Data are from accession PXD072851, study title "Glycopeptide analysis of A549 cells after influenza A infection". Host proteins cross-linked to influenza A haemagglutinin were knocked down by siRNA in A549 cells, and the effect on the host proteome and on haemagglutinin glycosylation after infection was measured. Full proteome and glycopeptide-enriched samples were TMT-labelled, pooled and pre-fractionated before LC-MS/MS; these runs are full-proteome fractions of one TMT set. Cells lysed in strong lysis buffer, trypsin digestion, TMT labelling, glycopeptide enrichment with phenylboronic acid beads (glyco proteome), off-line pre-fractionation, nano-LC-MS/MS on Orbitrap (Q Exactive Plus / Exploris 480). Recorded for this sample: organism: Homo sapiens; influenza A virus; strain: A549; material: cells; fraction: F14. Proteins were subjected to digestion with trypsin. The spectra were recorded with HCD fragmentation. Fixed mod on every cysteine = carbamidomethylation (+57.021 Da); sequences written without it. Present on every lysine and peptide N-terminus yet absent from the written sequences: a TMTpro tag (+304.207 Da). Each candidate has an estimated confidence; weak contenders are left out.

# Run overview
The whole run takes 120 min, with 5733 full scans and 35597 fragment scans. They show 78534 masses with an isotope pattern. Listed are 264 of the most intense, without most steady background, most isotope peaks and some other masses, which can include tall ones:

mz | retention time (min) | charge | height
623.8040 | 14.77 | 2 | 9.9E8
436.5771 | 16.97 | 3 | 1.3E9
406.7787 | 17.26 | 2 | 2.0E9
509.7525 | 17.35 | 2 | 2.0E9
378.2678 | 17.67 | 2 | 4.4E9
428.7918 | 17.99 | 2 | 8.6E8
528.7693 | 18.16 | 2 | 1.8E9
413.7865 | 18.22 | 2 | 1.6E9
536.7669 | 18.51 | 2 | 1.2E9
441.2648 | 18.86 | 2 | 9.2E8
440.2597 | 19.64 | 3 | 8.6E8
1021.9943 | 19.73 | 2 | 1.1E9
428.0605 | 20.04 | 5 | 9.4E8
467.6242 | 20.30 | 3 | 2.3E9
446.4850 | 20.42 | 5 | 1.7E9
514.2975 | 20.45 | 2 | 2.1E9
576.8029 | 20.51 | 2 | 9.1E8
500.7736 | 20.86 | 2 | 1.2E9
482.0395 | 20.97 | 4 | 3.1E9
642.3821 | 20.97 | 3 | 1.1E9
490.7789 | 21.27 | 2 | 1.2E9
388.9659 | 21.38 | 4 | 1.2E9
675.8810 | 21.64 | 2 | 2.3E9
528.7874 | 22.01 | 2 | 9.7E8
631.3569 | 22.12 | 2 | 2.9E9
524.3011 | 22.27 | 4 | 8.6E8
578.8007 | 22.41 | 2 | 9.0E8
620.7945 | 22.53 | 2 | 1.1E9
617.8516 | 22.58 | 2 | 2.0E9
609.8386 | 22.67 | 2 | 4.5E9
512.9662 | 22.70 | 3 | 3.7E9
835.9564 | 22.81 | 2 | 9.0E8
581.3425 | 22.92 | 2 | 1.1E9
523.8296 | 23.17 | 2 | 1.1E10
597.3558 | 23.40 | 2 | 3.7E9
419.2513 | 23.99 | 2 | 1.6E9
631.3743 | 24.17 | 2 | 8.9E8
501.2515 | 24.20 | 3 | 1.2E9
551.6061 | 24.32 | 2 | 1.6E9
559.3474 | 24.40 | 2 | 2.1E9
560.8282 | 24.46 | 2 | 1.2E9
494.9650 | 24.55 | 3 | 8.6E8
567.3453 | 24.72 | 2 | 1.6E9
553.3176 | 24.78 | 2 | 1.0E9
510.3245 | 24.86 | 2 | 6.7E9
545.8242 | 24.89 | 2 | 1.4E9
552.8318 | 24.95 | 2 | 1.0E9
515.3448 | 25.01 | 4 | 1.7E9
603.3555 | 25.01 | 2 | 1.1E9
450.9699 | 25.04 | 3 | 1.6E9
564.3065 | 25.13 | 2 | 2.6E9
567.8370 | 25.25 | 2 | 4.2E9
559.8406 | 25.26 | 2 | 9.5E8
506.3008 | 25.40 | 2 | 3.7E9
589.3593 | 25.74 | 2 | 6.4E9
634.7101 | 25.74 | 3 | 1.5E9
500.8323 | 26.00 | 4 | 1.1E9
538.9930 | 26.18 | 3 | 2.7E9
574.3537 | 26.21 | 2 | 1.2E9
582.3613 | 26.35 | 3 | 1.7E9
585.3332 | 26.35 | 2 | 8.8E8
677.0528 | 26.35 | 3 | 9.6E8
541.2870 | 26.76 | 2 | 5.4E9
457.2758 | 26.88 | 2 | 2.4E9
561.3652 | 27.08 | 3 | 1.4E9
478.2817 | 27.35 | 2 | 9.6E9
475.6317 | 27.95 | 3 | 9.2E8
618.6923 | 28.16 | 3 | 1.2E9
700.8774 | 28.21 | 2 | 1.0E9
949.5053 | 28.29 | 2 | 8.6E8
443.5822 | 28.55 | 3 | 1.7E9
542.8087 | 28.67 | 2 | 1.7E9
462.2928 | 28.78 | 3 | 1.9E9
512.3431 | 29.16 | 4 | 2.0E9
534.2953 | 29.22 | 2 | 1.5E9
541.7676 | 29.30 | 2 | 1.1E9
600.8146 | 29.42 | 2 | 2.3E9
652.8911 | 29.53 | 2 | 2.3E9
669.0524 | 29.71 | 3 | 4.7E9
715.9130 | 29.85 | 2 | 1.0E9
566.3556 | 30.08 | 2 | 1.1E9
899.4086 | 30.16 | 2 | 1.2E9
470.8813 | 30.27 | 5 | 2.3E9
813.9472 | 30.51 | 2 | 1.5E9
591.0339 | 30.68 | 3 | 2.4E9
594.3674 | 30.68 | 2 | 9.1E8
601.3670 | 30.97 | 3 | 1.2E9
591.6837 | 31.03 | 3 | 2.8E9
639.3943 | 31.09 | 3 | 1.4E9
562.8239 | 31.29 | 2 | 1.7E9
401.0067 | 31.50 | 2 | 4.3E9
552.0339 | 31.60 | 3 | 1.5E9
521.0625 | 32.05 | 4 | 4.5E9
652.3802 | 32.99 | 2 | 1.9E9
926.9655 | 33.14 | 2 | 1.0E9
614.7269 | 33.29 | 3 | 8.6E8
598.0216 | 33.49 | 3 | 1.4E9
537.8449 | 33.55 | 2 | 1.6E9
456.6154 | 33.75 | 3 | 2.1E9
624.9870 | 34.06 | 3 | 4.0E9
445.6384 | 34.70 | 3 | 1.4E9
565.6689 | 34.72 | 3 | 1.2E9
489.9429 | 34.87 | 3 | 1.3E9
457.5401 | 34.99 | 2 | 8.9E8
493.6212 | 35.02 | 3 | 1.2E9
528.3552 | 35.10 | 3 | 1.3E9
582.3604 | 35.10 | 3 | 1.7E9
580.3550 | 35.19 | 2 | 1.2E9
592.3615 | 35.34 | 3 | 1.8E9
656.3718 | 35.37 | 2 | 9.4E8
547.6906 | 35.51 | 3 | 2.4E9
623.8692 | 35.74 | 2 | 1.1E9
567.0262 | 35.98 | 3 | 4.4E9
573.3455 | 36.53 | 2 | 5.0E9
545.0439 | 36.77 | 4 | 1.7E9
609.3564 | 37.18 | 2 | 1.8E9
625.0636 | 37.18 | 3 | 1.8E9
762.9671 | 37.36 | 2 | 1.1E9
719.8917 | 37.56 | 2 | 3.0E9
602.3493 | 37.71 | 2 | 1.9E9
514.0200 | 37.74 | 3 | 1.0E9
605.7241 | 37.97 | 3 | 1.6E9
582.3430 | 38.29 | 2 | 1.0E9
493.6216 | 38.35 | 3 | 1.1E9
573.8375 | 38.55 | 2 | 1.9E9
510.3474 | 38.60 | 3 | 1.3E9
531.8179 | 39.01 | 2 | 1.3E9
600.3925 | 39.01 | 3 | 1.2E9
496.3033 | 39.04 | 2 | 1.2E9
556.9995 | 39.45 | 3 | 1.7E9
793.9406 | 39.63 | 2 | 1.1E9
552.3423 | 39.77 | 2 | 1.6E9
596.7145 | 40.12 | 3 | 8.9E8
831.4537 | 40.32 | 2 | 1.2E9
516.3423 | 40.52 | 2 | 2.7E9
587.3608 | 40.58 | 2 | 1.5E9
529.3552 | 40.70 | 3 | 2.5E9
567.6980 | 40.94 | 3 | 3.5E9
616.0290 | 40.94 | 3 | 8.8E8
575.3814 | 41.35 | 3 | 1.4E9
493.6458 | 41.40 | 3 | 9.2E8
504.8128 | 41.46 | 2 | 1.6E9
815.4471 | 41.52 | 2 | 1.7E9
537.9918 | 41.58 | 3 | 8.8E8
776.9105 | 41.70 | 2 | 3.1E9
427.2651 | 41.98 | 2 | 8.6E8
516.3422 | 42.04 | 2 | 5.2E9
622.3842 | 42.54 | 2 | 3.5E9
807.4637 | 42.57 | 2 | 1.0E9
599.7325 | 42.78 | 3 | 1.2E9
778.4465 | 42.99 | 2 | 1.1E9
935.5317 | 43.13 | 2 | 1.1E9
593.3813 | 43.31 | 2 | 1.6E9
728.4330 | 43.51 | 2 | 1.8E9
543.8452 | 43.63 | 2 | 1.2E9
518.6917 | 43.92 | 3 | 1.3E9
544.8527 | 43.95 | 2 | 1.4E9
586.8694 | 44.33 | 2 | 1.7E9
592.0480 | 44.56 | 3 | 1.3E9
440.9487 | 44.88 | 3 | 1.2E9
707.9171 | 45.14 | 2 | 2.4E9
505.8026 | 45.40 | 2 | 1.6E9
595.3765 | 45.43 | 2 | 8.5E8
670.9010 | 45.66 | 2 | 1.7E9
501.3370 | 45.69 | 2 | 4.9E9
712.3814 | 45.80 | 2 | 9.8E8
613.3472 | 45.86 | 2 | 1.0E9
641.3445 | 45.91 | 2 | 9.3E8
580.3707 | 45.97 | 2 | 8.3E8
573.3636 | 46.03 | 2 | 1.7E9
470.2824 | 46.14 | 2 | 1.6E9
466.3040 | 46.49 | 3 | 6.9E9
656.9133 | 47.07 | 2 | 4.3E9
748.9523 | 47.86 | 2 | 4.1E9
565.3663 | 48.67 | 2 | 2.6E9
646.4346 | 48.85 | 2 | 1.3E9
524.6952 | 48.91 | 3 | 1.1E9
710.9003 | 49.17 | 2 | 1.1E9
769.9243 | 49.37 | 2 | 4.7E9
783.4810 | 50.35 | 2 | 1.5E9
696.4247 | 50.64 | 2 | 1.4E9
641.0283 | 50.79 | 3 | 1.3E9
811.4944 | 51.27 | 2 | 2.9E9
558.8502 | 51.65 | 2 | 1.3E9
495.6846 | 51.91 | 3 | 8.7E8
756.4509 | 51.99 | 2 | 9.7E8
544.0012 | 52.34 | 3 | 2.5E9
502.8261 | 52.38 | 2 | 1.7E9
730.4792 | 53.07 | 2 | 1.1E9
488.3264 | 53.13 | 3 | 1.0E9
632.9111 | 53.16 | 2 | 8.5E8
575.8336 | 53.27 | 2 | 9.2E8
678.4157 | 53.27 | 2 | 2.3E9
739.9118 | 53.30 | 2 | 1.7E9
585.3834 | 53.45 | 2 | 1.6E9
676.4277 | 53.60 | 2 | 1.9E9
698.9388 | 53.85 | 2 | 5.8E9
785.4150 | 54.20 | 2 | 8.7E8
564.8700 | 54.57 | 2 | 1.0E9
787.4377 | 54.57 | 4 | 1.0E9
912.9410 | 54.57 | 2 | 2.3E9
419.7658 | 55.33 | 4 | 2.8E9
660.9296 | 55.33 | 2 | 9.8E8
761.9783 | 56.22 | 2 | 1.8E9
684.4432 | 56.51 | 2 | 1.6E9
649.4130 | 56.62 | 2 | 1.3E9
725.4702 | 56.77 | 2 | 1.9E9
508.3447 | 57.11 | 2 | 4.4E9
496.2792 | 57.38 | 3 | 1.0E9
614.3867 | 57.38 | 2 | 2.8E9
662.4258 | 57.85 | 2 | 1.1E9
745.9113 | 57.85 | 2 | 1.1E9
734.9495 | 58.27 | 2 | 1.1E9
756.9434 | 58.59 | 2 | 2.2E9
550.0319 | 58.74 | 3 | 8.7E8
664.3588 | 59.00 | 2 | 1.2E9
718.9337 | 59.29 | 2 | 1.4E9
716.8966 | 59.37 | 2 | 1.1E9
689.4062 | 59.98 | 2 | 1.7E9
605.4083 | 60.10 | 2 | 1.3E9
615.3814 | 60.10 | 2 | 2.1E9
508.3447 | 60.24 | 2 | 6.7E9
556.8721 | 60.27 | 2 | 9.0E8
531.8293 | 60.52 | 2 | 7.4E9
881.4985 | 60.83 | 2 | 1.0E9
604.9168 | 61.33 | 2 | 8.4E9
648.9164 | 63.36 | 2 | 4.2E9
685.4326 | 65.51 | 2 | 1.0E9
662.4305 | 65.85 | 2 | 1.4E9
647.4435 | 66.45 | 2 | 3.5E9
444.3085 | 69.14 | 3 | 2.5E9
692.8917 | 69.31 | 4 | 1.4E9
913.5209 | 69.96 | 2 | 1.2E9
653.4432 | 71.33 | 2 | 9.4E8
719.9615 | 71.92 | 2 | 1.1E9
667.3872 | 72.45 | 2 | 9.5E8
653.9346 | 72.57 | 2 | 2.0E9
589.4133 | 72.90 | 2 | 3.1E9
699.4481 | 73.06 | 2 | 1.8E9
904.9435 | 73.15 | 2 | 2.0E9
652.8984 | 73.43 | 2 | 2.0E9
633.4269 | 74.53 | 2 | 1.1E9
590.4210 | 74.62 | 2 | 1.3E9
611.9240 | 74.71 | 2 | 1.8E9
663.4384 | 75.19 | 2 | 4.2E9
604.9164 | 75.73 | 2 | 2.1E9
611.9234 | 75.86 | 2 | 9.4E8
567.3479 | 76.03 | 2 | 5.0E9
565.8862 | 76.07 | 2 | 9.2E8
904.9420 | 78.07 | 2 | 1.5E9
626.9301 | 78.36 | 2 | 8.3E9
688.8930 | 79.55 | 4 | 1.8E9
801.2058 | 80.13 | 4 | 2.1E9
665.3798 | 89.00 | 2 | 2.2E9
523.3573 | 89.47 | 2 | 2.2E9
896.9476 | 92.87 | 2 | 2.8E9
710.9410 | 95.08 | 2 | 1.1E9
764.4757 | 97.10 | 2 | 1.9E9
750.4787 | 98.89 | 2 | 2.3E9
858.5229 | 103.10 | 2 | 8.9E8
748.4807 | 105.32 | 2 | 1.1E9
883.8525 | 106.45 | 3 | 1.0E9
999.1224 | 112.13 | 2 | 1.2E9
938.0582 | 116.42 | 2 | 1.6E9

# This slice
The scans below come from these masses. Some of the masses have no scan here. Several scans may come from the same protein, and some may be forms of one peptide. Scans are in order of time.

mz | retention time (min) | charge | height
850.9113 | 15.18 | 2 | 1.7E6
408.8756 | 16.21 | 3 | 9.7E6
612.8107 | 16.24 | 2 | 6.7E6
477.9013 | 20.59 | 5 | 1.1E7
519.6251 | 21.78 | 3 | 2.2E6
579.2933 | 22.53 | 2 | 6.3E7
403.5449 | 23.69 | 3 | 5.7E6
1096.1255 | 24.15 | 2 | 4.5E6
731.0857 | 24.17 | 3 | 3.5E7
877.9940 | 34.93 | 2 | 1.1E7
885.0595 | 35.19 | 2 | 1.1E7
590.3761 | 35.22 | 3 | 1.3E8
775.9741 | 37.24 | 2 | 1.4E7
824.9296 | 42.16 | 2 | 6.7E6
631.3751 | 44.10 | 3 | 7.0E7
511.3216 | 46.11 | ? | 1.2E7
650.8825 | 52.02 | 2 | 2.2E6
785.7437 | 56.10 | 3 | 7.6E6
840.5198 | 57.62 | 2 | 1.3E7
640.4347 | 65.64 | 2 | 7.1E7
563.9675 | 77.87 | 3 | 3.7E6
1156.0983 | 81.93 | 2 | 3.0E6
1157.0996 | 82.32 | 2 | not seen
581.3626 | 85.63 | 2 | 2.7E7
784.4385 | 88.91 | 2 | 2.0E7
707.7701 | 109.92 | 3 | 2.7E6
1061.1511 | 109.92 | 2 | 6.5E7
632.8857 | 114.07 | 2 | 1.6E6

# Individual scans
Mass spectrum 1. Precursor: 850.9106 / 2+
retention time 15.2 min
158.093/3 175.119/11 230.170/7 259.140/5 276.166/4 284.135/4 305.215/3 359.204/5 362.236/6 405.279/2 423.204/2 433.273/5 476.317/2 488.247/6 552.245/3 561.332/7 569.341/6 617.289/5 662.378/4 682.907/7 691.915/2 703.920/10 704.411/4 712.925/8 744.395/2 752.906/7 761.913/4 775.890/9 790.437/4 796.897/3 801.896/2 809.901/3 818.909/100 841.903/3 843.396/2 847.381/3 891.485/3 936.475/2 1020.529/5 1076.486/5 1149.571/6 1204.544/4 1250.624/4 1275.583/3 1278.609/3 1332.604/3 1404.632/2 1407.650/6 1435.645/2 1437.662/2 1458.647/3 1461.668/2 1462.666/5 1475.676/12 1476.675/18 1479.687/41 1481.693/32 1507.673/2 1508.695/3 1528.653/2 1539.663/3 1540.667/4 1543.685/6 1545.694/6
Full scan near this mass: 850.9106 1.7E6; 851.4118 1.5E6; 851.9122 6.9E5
Explained peaks:
175.119: y1 +R
276.166: y2 +T
423.204: y3 +M(+15.99)
552.245: y4 +E
362.236: b1 +G
433.273: b2 +A
561.332: b3 +Q
662.378: b4 +T
790.437: b5 +Q
891.485: b6 +T
1020.529: b7 +E
1149.571: b8 +E
1278.609: b9 +E
158.093: y1-NH3
259.140: y2-NH3
359.204: y3-CH4SO
488.247: y4-CH4SO
617.289: y5-CH4SO
847.381: y7-CH4SO
1076.486: y9-CH4SO
1204.544: y10-CH4SO
1275.583: y11-CH4SO
1407.650: b10-H2O
1508.695: b11-H2O
405.279: a2
1250.624: a9
818.909: p-CH4SO 2+
841.903: p-H2O 2+
305.215: whole tag
First choice: GAQTQTEEEM(+15.99)TR (99%)
Source protein: Follistatin-related protein 1 (FSTL1, Q12841)

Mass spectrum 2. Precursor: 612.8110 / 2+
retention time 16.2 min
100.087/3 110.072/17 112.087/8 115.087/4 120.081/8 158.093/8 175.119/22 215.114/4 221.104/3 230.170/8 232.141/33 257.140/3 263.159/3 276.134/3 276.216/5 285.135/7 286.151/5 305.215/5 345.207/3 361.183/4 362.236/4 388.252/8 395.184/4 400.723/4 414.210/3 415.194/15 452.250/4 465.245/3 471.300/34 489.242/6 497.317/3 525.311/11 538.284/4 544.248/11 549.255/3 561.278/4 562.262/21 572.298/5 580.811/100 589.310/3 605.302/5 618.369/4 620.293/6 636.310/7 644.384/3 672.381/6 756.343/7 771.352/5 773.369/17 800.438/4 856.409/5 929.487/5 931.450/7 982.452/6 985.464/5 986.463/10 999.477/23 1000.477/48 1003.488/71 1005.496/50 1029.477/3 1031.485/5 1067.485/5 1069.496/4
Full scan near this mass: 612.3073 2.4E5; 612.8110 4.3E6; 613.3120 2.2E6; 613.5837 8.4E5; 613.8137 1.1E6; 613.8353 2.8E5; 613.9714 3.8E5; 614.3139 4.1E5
Explained peaks:
175.119: y1 +R
232.141: y2 +G
361.183: y3 +E
489.242: y4 +Q
636.310: y5 +F
773.369: y6 +H
452.250: b1 +M(+15.99)
589.310: b2 +H
158.093: y1-NH3
215.114: y2-NH3
756.343: y6-NH3
525.311: b2-CH4SO
672.381: b3-CH4SO
800.438: b4-CH4SO
929.487: b5-CH4SO
580.811: p-CH4SO 2+
110.072: immonium H
112.087: immonium R-NH3
120.081: immonium F
305.215: whole tag
First choice: M(+15.99)HFQEGR (99%)
Source protein: Cdc42-interacting protein 4 (TRIP10, Q15642)

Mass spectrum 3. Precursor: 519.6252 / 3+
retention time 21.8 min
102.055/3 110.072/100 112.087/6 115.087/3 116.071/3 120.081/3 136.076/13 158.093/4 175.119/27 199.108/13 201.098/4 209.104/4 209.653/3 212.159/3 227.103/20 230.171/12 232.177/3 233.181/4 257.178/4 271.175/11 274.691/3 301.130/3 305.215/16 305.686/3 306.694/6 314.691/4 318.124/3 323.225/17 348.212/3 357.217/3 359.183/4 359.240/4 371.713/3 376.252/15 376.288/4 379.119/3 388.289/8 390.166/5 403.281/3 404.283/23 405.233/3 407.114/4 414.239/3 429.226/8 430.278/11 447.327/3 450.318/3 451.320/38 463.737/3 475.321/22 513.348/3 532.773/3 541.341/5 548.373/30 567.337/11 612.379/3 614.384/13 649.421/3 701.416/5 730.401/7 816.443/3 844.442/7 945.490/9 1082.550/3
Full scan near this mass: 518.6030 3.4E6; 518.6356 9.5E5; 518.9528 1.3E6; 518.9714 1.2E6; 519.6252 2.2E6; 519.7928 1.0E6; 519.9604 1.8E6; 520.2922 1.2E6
Explained peaks:
175.119: y1 +R
359.240: y3 +AL
430.278: y4 +A
567.337: y5 +H
730.401: y6 +Y
844.442: y7 +N
945.490: y8 +T
1082.550: y9 +H
376.252: b1 +A
475.321: b2 +V
612.379: b3 +H
306.694: b3 2+
357.217: b4 2+ +T
414.239: b5 2+ +N
158.093: y1-NH3
271.175: y2-NH3
532.773: y9-H2O 2+
348.212: b4-H2O 2+
405.233: b5-H2O 2+
447.327: a2
209.104: internal-HA
301.130: internal-YH
110.072: immonium H
112.087: immonium R-NH3
136.076: immonium Y
305.215: whole tag
First choice: AVHTNYHAALR (99%)
Source protein: 4'-phosphopantetheine phosphatase (PANK4, Q9NVE7)

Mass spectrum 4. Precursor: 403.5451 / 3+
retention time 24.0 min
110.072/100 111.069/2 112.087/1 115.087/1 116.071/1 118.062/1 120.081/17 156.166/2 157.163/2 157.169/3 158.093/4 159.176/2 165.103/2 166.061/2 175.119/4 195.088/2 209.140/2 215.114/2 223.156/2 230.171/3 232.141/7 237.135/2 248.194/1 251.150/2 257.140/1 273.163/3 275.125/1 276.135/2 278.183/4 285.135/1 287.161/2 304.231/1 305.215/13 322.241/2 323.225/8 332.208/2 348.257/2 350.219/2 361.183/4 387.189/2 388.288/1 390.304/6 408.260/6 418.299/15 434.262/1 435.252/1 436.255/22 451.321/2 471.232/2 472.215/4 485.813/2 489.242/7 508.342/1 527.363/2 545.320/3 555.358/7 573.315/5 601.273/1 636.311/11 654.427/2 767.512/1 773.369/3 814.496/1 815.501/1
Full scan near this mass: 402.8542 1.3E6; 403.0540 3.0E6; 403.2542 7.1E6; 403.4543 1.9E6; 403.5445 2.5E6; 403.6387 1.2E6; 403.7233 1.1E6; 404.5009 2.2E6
Compared with scan 2, the neutral mass is about 15.99 Da lighter. Shared peaks include that scan's y1, y2, y3, y4, y5 and y6. Shifted by that mass: scan 2's b1 to 436.255, b2 to 573.315.
Explained peaks:
175.119: y1 +R
232.141: y2 +G
361.183: y3 +E
489.242: y4 +Q
636.311: y5 +F
773.369: y6 +H
387.189: y6 2+
436.255: b1 +M
573.315: b2 +H
287.161: b2 2+
158.093: y1-NH3
215.114: y2-NH3
471.232: y4-H2O
472.215: y4-NH3
408.260: a1
545.320: a2
257.140: internal-HF-CO
276.135: internal-FQ
285.135: internal-HF
110.072: immonium H
112.087: immonium R-NH3
120.081: immonium F
305.215: whole tag
First choice: MHFQEGR (99%)
Source protein: Cdc42-interacting protein 4 (TRIP10, Q15642)

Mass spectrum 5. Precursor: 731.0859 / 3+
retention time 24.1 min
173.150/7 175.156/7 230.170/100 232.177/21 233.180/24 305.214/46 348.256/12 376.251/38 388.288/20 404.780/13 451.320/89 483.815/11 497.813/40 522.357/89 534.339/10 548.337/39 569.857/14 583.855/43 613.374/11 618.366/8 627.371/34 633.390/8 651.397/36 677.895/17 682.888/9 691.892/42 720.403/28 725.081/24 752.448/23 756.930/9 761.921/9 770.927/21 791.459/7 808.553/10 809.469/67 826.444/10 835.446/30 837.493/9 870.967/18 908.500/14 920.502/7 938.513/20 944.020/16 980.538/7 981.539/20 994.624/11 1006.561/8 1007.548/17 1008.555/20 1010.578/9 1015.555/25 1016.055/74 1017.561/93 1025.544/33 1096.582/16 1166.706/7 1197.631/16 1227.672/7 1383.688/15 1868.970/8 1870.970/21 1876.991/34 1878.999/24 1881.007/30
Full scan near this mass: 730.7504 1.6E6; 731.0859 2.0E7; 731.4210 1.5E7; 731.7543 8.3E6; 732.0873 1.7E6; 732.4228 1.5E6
Explained peaks:
451.320: y1 +K
522.357: y2 +A
651.397: y3 +E
752.448: y4 +T
809.469: y5 +G
938.513: y6 +E
1025.544: y7 +S
1096.582: y8 +A
1197.631: y9 +T
1383.688: y11 +GE
908.500: y12 2+ +K
376.251: b1 +A
808.553: b2 +K
404.780: b2 2+
994.624: b4 +GE
497.813: b4 2+
548.337: b5 2+ +T
1166.706: b6 +A
583.855: b6 2+
627.371: b7 2+ +S
691.892: b8 2+ +E
720.403: b9 2+ +G
770.927: b10 2+ +T
835.446: b11 2+ +E
870.967: b12 2+ +A
633.390: y3-H2O
791.459: y5-H2O
920.502: y6-H2O
618.366: b7-H2O 2+
682.888: b8-H2O 2+
761.921: b10-H2O 2+
826.444: b11-H2O 2+
348.256: a1
725.081: p-H2O 3+
305.214: whole tag
First choice: AKGETASEGTEAK (99%)
Source protein: WD repeat and HMG-box DNA-binding protein 1 (WDHD1, O75717)

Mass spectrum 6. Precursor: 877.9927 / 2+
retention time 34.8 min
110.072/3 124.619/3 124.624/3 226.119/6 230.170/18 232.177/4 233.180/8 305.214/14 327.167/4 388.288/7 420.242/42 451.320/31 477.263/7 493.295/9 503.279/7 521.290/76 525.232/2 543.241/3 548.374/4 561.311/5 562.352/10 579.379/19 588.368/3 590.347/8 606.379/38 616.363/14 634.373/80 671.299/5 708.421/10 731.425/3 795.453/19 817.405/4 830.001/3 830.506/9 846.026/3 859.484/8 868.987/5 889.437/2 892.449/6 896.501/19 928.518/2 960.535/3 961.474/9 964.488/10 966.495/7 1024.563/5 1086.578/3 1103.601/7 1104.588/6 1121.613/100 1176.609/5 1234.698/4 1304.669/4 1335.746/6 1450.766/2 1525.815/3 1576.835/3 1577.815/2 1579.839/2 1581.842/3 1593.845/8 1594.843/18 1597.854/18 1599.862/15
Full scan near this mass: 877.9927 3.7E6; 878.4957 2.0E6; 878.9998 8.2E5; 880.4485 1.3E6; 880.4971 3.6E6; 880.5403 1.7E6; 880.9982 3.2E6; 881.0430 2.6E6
Explained peaks:
451.320: y1 +K
579.379: y2 +Q
708.421: y3 +E
795.453: y4 +S
896.501: y5 +T
1024.563: y6 +Q
1121.613: y7 +P
561.311: y7 2+
1234.698: y8 +I
1335.746: y9 +T
420.242: b1 +D
521.290: b2 +T
634.373: b3 +I
731.425: b4 +P
859.484: b5 +Q
960.535: b6 +T
1176.609: b8 +SE
1304.669: b9 +Q
562.352: y2-NH3
1103.601: y7-H2O
1104.588: y7-NH3
503.279: b2-H2O
616.363: b3-H2O
493.295: a2
606.379: a3
868.987: p-H2O 2+
226.119: internal-PQ
327.167: internal-PQT
543.241: internal-PQTSE
671.299: internal-PQTSEQ
305.214: whole tag
First choice: DTIPQTSEQK (99%)
Source protein: Synergin gamma (SYNRG, Q9UMZ2)

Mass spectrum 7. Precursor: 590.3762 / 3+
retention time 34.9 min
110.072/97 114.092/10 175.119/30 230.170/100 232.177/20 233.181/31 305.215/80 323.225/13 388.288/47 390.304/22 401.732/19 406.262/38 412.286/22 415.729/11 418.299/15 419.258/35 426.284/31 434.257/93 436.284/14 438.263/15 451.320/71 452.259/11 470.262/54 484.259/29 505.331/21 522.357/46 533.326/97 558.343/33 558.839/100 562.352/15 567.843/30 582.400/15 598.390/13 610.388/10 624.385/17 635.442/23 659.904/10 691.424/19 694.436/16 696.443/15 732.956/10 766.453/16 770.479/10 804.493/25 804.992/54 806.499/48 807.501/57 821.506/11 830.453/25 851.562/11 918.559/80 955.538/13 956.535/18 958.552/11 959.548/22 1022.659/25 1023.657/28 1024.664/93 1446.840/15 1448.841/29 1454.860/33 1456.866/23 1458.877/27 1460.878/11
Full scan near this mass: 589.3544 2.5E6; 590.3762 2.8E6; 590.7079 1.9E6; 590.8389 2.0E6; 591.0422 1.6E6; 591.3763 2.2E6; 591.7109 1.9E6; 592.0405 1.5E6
Explained peaks:
451.320: y1 +K
522.357: y2 +A
635.442: y3 +I
821.506: y5 +GE
918.559: y6 +P
419.258: b1 +N
851.562: b2 +K
426.284: b2 2+
567.843: b5 2+ +PGE
624.385: b6 2+ +I
659.904: b7 2+ +A
505.331: y2-NH3
558.839: b5-H2O 2+
305.215: whole tag
First choice: NKPGEIAK (99%)
Source protein: Serine/threonine-protein kinase VRK1 (VRK1, Q99986)

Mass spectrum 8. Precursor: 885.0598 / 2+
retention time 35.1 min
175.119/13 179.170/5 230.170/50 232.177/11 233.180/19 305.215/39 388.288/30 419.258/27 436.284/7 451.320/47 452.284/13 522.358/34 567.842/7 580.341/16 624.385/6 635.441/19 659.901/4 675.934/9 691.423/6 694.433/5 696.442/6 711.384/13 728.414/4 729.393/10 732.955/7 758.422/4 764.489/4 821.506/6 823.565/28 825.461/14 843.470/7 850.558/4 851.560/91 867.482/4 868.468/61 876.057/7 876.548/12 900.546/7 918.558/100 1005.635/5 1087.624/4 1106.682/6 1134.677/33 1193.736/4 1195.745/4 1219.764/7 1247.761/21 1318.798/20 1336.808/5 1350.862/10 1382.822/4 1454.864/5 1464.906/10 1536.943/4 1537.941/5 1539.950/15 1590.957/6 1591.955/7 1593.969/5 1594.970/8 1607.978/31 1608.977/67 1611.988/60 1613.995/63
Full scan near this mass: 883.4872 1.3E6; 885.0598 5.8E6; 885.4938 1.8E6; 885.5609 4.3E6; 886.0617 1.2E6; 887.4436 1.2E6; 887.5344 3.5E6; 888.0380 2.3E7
Same neutral mass as scan 7, at another charge and at about the same time. Recurring here: that scan's b5 2+, b6 2+, b7 2+, y1, y2, y3, y5 and y6.
Explained peaks:
451.320: y1 +K
522.358: y2 +A
635.441: y3 +I
764.489: y4 +E
821.506: y5 +G
918.558: y6 +P
1350.862: y7 +K
675.934: y7 2+
419.258: b1 +N
851.560: b2 +K
1005.635: b4 +PG
1134.677: b5 +E
567.842: b5 2+
1247.761: b6 +I
624.385: b6 2+
1318.798: b7 +A
659.901: b7 2+
900.546: y6-H2O
823.565: a2
1106.682: a5
1219.764: a6
876.057: p-H2O 2+
876.548: p-NH3 2+
305.215: whole tag
First choice: NKPGEIAK (99%)
Source protein: Serine/threonine-protein kinase VRK1 (VRK1, Q99986)

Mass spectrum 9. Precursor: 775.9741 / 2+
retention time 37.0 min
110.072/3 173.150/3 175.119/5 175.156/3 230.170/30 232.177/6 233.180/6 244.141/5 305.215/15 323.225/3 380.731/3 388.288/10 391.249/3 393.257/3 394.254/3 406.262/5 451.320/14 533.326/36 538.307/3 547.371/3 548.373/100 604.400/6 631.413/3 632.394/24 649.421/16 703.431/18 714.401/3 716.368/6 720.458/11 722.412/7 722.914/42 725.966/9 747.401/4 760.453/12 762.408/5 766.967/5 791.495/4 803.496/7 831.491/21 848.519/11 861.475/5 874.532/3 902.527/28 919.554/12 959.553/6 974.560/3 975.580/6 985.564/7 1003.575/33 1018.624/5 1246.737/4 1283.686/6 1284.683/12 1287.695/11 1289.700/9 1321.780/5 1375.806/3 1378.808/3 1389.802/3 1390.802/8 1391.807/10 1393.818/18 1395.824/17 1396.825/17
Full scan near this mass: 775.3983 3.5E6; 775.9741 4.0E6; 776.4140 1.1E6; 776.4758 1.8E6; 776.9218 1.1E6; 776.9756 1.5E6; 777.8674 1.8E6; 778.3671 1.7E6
Explained peaks: no assignments
First choice: unknown

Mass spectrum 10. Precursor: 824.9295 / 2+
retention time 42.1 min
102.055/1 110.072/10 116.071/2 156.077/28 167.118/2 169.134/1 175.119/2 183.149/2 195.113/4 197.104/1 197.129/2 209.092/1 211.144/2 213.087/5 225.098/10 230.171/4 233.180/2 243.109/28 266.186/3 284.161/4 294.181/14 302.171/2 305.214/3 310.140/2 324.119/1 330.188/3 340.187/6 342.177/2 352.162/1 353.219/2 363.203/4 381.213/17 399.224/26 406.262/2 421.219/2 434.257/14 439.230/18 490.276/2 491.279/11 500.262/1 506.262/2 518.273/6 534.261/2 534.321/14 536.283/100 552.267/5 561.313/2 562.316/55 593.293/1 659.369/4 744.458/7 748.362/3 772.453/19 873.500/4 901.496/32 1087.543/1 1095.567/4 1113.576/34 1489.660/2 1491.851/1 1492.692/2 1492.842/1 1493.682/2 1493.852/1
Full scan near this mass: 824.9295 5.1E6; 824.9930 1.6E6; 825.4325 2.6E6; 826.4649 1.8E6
Explained peaks:
156.077: y1 +H
243.109: y2 +S
342.177: y3 +V
439.230: y4 +P
536.283: y5 +P
748.362: y7 +PD
1087.543: y10 +PIE
434.257: b1 +E
491.279: b2 +G
562.316: b3 +A
659.369: b4 +P
772.453: b5 +I
901.496: b6 +E
1113.576: b8 +PD
225.098: y2-H2O
421.219: y4-H2O
518.273: y5-H2O
1095.567: b8-H2O
406.262: a1
534.321: a3
744.458: a5
873.500: a6
167.118: internal-PP-CO
169.134: internal-PV-CO
183.149: internal-PI-CO
195.113: internal-PP
197.129: internal-PV
211.144: internal-PI
213.087: internal-PD
284.161: internal-PVS
294.181: internal-PPV
310.140: internal-PDP
340.187: internal-PIE
381.213: internal-PPVS
506.262: internal-PDPPV
552.267: internal-PIEPD
593.293: internal-PDPPVS
102.055: immonium E
110.072: immonium H
305.214: whole tag
First choice: EGAPIEPDPPVSH (99%)
Source protein: Serine/threonine-protein phosphatase PGAM5, mitochondrial (PGAM5, Q96HS1)

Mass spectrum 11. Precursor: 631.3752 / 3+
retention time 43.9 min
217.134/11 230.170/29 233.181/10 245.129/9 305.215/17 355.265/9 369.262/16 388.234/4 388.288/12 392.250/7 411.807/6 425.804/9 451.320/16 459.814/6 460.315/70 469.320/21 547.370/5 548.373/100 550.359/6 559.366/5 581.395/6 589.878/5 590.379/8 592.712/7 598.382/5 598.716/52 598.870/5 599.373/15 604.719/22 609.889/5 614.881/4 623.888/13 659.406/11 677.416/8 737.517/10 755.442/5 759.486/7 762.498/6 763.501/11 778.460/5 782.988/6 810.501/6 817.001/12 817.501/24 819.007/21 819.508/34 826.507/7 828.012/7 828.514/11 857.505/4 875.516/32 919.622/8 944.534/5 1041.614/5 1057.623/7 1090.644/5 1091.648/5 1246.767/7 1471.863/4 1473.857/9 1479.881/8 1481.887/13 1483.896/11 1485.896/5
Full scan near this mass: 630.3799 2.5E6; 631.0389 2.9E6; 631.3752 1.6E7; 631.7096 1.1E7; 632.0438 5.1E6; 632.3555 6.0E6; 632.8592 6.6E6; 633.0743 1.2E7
Explained peaks: no assignments
First choice: no peptide assigned

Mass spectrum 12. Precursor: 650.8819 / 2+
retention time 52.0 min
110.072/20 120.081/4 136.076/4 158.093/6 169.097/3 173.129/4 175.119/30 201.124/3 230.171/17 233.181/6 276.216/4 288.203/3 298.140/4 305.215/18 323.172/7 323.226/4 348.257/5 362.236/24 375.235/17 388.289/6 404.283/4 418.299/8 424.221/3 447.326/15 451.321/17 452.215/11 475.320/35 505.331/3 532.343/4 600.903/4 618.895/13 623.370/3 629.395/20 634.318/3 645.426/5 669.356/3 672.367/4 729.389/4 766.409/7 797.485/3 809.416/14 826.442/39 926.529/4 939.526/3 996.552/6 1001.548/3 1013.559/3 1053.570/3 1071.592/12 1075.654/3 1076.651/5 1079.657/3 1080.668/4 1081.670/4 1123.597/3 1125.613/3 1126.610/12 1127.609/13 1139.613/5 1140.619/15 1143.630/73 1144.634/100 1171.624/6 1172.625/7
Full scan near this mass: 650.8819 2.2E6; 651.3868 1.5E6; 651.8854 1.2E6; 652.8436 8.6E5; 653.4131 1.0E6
Explained peaks:
175.119: y1 +R
288.203: y2 +L
375.235: y3 +S
672.367: y6 +PAE
729.389: y7 +G
826.442: y8 +P
939.526: y9 +L
362.236: b1 +G
475.320: b2 +L
629.395: b4 +PG
797.485: b6 +PA
926.529: b7 +E
1013.559: b8 +S
158.093: y1-NH3
809.416: y8-NH3
447.326: a2
298.140: internal-PAE
323.172: internal-PGPA
452.215: internal-PGPAE
305.215: whole tag
First choice: GLPGPAESLR (99%)
Source protein: Proline and serine-rich protein 2 (PROSER2, Q86WR7)

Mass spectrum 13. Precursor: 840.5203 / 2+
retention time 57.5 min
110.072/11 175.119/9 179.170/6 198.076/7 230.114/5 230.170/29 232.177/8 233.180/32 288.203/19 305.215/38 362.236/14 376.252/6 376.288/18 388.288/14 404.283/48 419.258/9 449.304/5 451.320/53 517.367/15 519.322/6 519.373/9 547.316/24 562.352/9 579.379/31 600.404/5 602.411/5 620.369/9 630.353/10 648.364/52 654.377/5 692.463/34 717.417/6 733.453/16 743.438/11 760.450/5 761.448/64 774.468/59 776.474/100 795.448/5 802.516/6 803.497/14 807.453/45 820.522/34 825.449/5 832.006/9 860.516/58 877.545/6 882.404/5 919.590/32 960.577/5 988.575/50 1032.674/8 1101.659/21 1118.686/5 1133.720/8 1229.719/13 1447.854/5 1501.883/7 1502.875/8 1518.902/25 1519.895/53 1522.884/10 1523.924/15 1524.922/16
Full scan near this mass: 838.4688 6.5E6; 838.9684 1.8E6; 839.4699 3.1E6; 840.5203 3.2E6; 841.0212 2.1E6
Explained peaks:
451.320: y1 +K
579.379: y2 +Q
692.463: y3 +L
820.522: y4 +Q
919.590: y5 +V
1032.674: y6 +I
1133.720: y7 +T
362.236: b1 +G
419.258: b2 +G
547.316: b3 +Q
648.364: b4 +T
761.448: b5 +I
860.516: b6 +V
988.575: b7 +Q
1101.659: b8 +L
1229.719: b9 +Q
562.352: y2-NH3
802.516: y4-H2O
803.497: y4-NH3
630.353: b4-H2O
743.438: b5-H2O
519.322: a3
620.369: a4
733.453: a5
960.577: a7
832.006: p-NH3 2+
230.114: internal-QT
305.215: whole tag
First choice: GGQTIVQLQK (99%)
Source protein: RNA-binding protein Nova-1 (NOVA1, P51513) (or a close relative)

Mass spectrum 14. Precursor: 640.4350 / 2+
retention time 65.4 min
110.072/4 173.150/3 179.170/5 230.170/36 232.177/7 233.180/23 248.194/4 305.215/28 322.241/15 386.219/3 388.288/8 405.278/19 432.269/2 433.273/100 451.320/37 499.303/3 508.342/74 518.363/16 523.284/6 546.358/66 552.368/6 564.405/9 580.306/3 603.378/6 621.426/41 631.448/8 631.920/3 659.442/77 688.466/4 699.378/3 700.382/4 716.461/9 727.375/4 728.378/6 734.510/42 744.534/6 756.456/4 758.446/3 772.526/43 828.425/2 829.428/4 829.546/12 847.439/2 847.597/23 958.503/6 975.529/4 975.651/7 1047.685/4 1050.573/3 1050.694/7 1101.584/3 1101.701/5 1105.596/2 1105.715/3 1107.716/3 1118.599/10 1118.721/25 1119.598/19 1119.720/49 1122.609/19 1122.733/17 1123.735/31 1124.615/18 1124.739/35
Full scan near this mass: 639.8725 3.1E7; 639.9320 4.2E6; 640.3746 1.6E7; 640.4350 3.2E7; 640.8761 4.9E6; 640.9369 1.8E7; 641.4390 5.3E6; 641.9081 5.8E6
Explained peaks:
451.320: y1 +K
508.342: y2 +G
621.426: y3 +L
734.510: y4 +L
847.597: y5 +L
433.273: b2 +AG
546.358: b3 +L
659.442: b4 +L
772.526: b5 +L
829.546: b6 +G
405.278: a2
518.363: a3
631.448: a4
744.534: a5
631.920: p-NH3 2+
305.215: whole tag
First choice: AGLLLGK (40%); or AGLIIGK (40%); or AGILIGK (10%)
The sequence fits with Ile and with Leu.
Source protein: RNA-binding protein Nova-1 (NOVA1, P51513) (or a close relative)

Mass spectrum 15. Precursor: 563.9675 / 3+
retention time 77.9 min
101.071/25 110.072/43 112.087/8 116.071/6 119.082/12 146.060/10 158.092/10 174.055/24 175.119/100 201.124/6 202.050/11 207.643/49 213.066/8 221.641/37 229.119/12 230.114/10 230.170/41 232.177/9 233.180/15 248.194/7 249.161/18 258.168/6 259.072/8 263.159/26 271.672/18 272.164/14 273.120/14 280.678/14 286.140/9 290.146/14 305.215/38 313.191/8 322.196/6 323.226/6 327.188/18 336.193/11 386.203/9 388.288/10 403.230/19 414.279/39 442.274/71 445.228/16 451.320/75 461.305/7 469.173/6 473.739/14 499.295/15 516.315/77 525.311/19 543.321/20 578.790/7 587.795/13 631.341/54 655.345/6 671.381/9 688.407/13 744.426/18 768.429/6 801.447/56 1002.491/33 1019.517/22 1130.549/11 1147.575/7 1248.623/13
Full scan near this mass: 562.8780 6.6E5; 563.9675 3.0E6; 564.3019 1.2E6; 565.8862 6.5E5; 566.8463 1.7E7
Explained peaks:
175.119: y1 +R
290.146: y2 +D
403.230: y3 +L
516.315: y4 +L
631.341: y5 +D
744.426: y6 +L
801.447: y7 +G
1019.517: y8 +W(+31.99)
1147.575: y9 +Q
1248.623: y10 +T
442.274: b1 +H
221.641: b1 2+
543.321: b2 +T
272.164: b2 2+
671.381: b3 +Q
336.193: b3 2+
445.228: b4 2+ +W(+31.99)
473.739: b5 2+ +G
587.795: b7 2+ +LD
158.092: y1-NH3
273.120: y2-NH3
386.203: y3-NH3
1002.491: y8-NH3
1130.549: y9-NH3
525.311: b2-H2O
263.159: b2-H2O 2+
327.188: b3-H2O 2+
578.790: b7-H2O 2+
414.279: a1
201.124: internal-LD-CO
229.119: internal-LD
230.114: internal-TQ
286.140: internal-GLD
101.071: immonium Q
110.072: immonium H
112.087: immonium R-NH3
305.215: whole tag
First choice: HTQW(+31.99)GLDLLDR (90%)
Source protein: Cdc42-interacting protein 4 (TRIP10, Q15642)

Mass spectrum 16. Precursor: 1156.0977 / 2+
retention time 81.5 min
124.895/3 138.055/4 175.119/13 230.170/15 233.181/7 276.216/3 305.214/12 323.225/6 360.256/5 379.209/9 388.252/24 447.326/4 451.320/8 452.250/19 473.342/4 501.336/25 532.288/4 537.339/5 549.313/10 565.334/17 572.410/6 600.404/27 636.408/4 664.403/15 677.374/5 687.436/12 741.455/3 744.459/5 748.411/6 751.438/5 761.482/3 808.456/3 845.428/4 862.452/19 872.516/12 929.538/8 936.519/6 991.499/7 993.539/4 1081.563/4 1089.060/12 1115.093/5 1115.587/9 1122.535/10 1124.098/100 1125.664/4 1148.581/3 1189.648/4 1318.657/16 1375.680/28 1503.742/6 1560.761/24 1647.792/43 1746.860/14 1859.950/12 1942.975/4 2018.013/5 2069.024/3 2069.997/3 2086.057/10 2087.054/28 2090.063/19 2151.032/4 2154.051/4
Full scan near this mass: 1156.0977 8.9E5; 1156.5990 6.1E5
Explained peaks:
175.119: y1 +R
379.209: y3 +GF
549.313: y5 +GL
677.374: y6 +Q
748.411: y7 +A
862.452: y8 +N
991.499: y9 +E
1122.535: y10 +M
1318.657: y12 +PV
1375.680: y13 +G
1503.742: y14 +Q
1560.761: y15 +G
1647.792: y16 +S
1746.860: y17 +V
1859.950: y18 +L
452.250: b1 +M(+15.99)
565.334: b2 +L
664.403: b3 +V
751.438: b4 +S
808.456: b5 +G
936.519: b6 +Q
993.539: b7 +G
1189.648: b9 +PV
532.288: y5-NH3
845.428: y8-NH3
501.336: b2-CH4SO
600.404: b3-CH4SO
687.436: b4-CH4SO
744.459: b5-CH4SO
872.516: b6-CH4SO
929.538: b7-CH4SO
1125.664: b9-CH4SO
537.339: a2
636.408: a3
1124.098: p-CH4SO 2+
305.214: whole tag
First choice: M(+15.99)LVSGQGPVMENAQGLGFR (99%)
Source protein: Haloacid dehalogenase-like hydrolase domain-containing 5 (HDHD5, Q9BXW7)

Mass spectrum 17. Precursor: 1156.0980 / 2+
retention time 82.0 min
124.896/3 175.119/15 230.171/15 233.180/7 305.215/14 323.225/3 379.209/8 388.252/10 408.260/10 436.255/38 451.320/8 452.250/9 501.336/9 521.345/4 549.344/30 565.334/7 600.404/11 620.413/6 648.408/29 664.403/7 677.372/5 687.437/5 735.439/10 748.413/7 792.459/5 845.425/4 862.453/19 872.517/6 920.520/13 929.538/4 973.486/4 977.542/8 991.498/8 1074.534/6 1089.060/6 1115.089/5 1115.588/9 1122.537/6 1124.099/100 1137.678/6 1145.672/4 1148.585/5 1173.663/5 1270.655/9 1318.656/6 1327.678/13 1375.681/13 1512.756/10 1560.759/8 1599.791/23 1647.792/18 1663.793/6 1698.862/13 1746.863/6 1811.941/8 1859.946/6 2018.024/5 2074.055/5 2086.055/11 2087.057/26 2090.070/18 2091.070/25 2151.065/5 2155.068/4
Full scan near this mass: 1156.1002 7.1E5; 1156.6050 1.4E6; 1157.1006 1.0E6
The same precursor as scan 16. Shared peaks include scan 16's y9, y10, y12, y13, y15, y16, y17 and y18.
Explained peaks:
175.119: y1 +R
379.209: y3 +GF
677.372: y6 +QGL
748.413: y7 +A
862.453: y8 +N
991.498: y9 +E
1122.537: y10 +M
1318.656: y12 +PV
1375.681: y13 +G
1560.759: y15 +GQ
1647.792: y16 +S
1746.863: y17 +V
1859.946: y18 +L
452.250: b1 +M(+15.99)
565.334: b2 +L
664.403: b3 +V
845.425: y8-NH3
973.486: y9-H2O
501.336: b2-CH4SO
600.404: b3-CH4SO
687.437: b4-CH4SO
872.517: b6-CH4SO
929.538: b7-CH4SO
1124.099: p-CH4SO 2+
305.215: whole tag
First choice: M(+15.99)LVSGQGPVMENAQGLGFR (60%); or MLVSGQGPVM(+15.99)ENAQGLGFR (35%)
The site of the modification is ambiguous.
Source protein: Haloacid dehalogenase-like hydrolase domain-containing 5 (HDHD5, Q9BXW7)

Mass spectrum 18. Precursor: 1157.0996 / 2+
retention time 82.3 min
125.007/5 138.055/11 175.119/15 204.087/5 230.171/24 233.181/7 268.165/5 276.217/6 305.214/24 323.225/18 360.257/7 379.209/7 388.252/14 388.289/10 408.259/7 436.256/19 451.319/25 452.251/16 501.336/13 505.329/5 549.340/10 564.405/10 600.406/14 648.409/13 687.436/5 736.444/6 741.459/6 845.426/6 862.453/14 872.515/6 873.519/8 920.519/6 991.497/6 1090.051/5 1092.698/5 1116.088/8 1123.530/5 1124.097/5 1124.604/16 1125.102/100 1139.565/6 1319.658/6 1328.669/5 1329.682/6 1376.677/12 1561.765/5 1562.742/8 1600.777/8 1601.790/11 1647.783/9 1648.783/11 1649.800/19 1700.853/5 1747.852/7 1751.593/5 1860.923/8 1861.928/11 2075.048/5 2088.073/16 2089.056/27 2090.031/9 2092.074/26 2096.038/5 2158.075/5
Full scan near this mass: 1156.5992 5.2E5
Explained peaks:
175.119: y1 +R
379.209: y3 +GF
862.453: y8
991.497: y9 +E
436.256: b1 +M
549.340: b2 +L
648.409: b3 +V
920.519: b6 +SGQ
845.426: y8-NH3
408.259: a1
1124.097: p-CH4SO 2+
305.214: whole tag
1124.604: p-CH4SO 2+ isotope
1125.102: p-CH4SO 2+ 2nd isotope
First choice: MLVSGQGPVM(+15.99)ENAQGLGFR via the M+2 peak (90%)
Source protein: Haloacid dehalogenase-like hydrolase domain-containing 5 (HDHD5, Q9BXW7)

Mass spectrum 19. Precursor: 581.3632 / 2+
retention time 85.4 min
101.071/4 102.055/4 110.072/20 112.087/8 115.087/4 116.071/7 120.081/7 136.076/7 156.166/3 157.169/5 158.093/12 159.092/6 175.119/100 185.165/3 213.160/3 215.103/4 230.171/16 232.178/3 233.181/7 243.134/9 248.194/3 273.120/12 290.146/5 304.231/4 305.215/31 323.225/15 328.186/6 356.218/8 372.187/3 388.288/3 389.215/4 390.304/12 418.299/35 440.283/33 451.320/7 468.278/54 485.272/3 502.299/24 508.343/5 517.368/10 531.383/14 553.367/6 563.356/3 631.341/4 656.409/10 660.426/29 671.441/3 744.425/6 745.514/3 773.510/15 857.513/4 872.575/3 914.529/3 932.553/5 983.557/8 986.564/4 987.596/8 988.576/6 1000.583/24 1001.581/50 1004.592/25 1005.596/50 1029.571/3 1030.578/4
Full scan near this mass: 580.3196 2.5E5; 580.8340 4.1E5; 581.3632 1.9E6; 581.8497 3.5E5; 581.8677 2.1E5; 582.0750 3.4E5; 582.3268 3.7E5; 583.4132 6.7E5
Explained peaks:
175.119: y1 +R
290.146: y2 +D
389.215: y3 +V
502.299: y4 +L
631.341: y5 +E
744.425: y6 +I
418.299: b1 +L
531.383: b2 +I
660.426: b3 +E
773.510: b4 +L
872.575: b5 +V
987.596: b6 +D
158.093: y1-NH3
273.120: y2-NH3
372.187: y3-NH3
485.272: y4-NH3
390.304: a1
745.514: a4
328.186: internal-LVD
356.218: internal-IEL
102.055: immonium E
112.087: immonium R-NH3
305.215: whole tag
First choice: LIELVDR (99%)
Source protein: Acyl-coenzyme A thioesterase MBLAC2 (MBLAC2, Q68D91)

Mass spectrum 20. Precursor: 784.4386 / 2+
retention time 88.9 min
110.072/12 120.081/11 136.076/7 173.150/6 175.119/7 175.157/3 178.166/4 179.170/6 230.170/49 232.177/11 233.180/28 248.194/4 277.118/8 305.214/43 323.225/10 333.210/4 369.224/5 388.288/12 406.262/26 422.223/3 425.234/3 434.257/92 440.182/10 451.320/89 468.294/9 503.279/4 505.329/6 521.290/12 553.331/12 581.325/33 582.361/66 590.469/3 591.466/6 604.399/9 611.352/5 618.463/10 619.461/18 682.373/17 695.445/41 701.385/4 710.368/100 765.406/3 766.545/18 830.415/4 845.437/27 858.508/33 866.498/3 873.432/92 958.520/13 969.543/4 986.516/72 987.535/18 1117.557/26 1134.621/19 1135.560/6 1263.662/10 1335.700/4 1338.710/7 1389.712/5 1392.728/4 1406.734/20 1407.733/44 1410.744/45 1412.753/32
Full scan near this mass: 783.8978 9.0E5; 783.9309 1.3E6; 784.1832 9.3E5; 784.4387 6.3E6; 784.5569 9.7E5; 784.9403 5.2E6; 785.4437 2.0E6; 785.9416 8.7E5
Explained peaks:
451.320: y1 +K
582.361: y2 +M
695.445: y3 +L
858.508: y4 +Y
1134.621: y6 +FE
434.257: b1 +E
581.325: b2 +F
710.368: b3 +E
873.432: b4 +Y
986.516: b5 +L
1117.557: b6 +M
969.543: y5-H2O
406.262: a1
553.331: a2
682.373: a3
845.437: a4
958.520: a5
277.118: internal-FE
440.182: internal-FEY
120.081: immonium F
136.076: immonium Y
305.214: whole tag
First choice: EFEYLMK (99%)
Source protein: Forkhead box protein K2 (FOXK2, Q01167)

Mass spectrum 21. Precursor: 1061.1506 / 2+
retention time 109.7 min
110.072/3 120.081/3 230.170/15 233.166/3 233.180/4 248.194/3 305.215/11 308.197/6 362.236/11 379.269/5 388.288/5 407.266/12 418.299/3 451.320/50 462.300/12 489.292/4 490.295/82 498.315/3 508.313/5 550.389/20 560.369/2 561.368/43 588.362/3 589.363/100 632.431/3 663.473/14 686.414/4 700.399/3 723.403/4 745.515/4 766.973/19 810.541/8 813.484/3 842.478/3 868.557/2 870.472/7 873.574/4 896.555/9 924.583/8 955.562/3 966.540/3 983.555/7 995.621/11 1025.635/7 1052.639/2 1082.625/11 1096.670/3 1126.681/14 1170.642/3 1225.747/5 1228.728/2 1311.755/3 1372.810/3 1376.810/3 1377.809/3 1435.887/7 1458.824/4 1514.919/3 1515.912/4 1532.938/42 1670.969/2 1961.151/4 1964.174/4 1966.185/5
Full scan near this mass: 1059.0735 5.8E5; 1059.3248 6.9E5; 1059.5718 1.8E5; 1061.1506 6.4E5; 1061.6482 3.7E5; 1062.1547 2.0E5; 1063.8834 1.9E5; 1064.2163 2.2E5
Explained peaks:
451.320: y1 +K
550.389: y2 +V
663.473: y3 +L
810.541: y4 +F
924.583: y5 +N
1025.635: y6 +T
1126.681: y7 +T
1225.747: y8 +V
1435.887: y10 +PL
1532.938: y11 +P
766.973: y11 2+
362.236: b1 +G
490.295: b2 +Q
589.363: b3 +V
686.414: b4 +P
896.555: b6 +PL
995.621: b7 +V
1096.670: b8 +T
1311.755: b10 +TN
1458.824: b11 +F
1670.969: b13 +LV
1514.919: y11-H2O
1515.912: y11-NH3
462.300: a2
561.368: a3
868.557: a6
1052.639: p-NH3 2+
308.197: internal-PPL
407.266: internal-VPPL
508.313: internal-PPLVT
120.081: immonium F
305.215: whole tag
First choice: GQVPPLVTTNFLVK (99%)
Source protein: Protein transport protein Sec24C (SEC24C, P53992)

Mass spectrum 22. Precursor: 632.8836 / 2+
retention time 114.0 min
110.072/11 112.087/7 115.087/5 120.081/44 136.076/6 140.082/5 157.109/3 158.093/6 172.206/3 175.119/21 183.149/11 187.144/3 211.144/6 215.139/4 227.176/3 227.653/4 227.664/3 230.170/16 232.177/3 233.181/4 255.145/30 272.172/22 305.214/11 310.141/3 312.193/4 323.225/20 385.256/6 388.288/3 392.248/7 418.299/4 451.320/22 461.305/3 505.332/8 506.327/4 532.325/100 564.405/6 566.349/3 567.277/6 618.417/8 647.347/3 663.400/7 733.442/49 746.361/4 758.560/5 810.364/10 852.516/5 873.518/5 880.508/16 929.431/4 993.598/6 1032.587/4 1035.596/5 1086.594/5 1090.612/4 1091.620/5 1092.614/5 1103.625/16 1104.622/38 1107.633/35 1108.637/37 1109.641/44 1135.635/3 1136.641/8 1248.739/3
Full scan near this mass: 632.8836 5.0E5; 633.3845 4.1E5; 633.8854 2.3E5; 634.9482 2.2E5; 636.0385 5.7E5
Explained peaks:
175.119: y1 +R
272.172: y2 +P
385.256: y3 +L
532.325: y4 +F
647.347: y5 +D
873.518: y7 +LL
392.248: b1 +S
505.332: b2 +L
618.417: b3 +L
733.442: b4 +D
880.508: b5 +F
993.598: b6 +L
157.109: y1-H2O
158.093: y1-NH3
255.145: y2-NH3
852.516: a5
183.149: internal-LP-CO
211.144: internal-LP
227.176: internal-LL
112.087: immonium R-NH3
120.081: immonium F
305.214: whole tag
First choice: SLLDFLPR (99%)
Source protein: Protein transport protein Sec24C (SEC24C, P53992)

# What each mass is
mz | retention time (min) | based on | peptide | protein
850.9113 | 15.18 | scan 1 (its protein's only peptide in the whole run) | GAQTQTEEEM(+15.99)TR | FSTL1 (rests on one peptide)
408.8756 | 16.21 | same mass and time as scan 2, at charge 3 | M(+15.99)HFQEGR | TRIP10
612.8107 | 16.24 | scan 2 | M(+15.99)HFQEGR | TRIP10
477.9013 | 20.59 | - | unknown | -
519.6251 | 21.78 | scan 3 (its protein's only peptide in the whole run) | AVHTNYHAALR | PANK4 (rests on one peptide)
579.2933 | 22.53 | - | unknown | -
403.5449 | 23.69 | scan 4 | MHFQEGR | TRIP10
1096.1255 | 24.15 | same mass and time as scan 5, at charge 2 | AKGETASEGTEAK | WDHD1
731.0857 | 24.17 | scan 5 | AKGETASEGTEAK | WDHD1
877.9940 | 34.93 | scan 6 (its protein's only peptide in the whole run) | DTIPQTSEQK | SYNRG (rests on one peptide)
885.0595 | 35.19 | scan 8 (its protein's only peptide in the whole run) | NKPGEIAK | VRK1 (rests on one peptide)
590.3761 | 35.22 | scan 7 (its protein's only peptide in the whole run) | NKPGEIAK | VRK1 (rests on one peptide)
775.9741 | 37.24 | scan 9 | unknown | -
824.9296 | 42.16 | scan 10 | EGAPIEPDPPVSH | PGAM5
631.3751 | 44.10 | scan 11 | unknown | -
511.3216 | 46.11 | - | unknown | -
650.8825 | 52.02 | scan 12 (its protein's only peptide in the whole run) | GLPGPAESLR | PROSER2 (rests on one peptide)
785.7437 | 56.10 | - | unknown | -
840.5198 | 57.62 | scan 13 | GGQTIVQLQK | NOVA1 (or a close relative)
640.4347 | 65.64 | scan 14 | AGLLLGK (I or L uncertain) | NOVA1 (or a close relative)
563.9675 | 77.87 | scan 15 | HTQW(+31.99)GLDLLDR | TRIP10
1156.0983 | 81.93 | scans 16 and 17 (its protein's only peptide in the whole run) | M(+15.99)LVSGQGPVMENAQGLGFR | HDHD5 (rests on one peptide)
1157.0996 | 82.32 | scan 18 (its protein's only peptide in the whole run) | MLVSGQGPVM(+15.99)ENAQGLGFR via the M+2 peak | HDHD5 (rests on one peptide)
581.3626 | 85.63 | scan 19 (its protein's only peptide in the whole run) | LIELVDR | MBLAC2 (rests on one peptide)
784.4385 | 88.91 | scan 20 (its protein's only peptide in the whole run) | EFEYLMK | FOXK2 (rests on one peptide)
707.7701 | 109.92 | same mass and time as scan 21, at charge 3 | GQVPPLVTTNFLVK | SEC24C
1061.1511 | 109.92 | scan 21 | GQVPPLVTTNFLVK | SEC24C
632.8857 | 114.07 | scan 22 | SLLDFLPR | SEC24C

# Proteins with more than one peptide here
- Scans 2, 4 and 15: 2 peptides of Cdc42-interacting protein 4 (TRIP10, Q15642). These scans cover residues 17-27 and 115-121 of its 601 residues.
- Scans 13 and 14: 2 peptides of RNA-binding protein Nova-1 (NOVA1, P51513). These scans cover residues 68-77 and 183-189 of its 507 residues. Each could also come from a close relative.
- Scans 21 and 22: 2 peptides of Protein transport protein Sec24C (SEC24C, P53992). These scans cover residues 351-364 and 529-536 of its 1094 residues.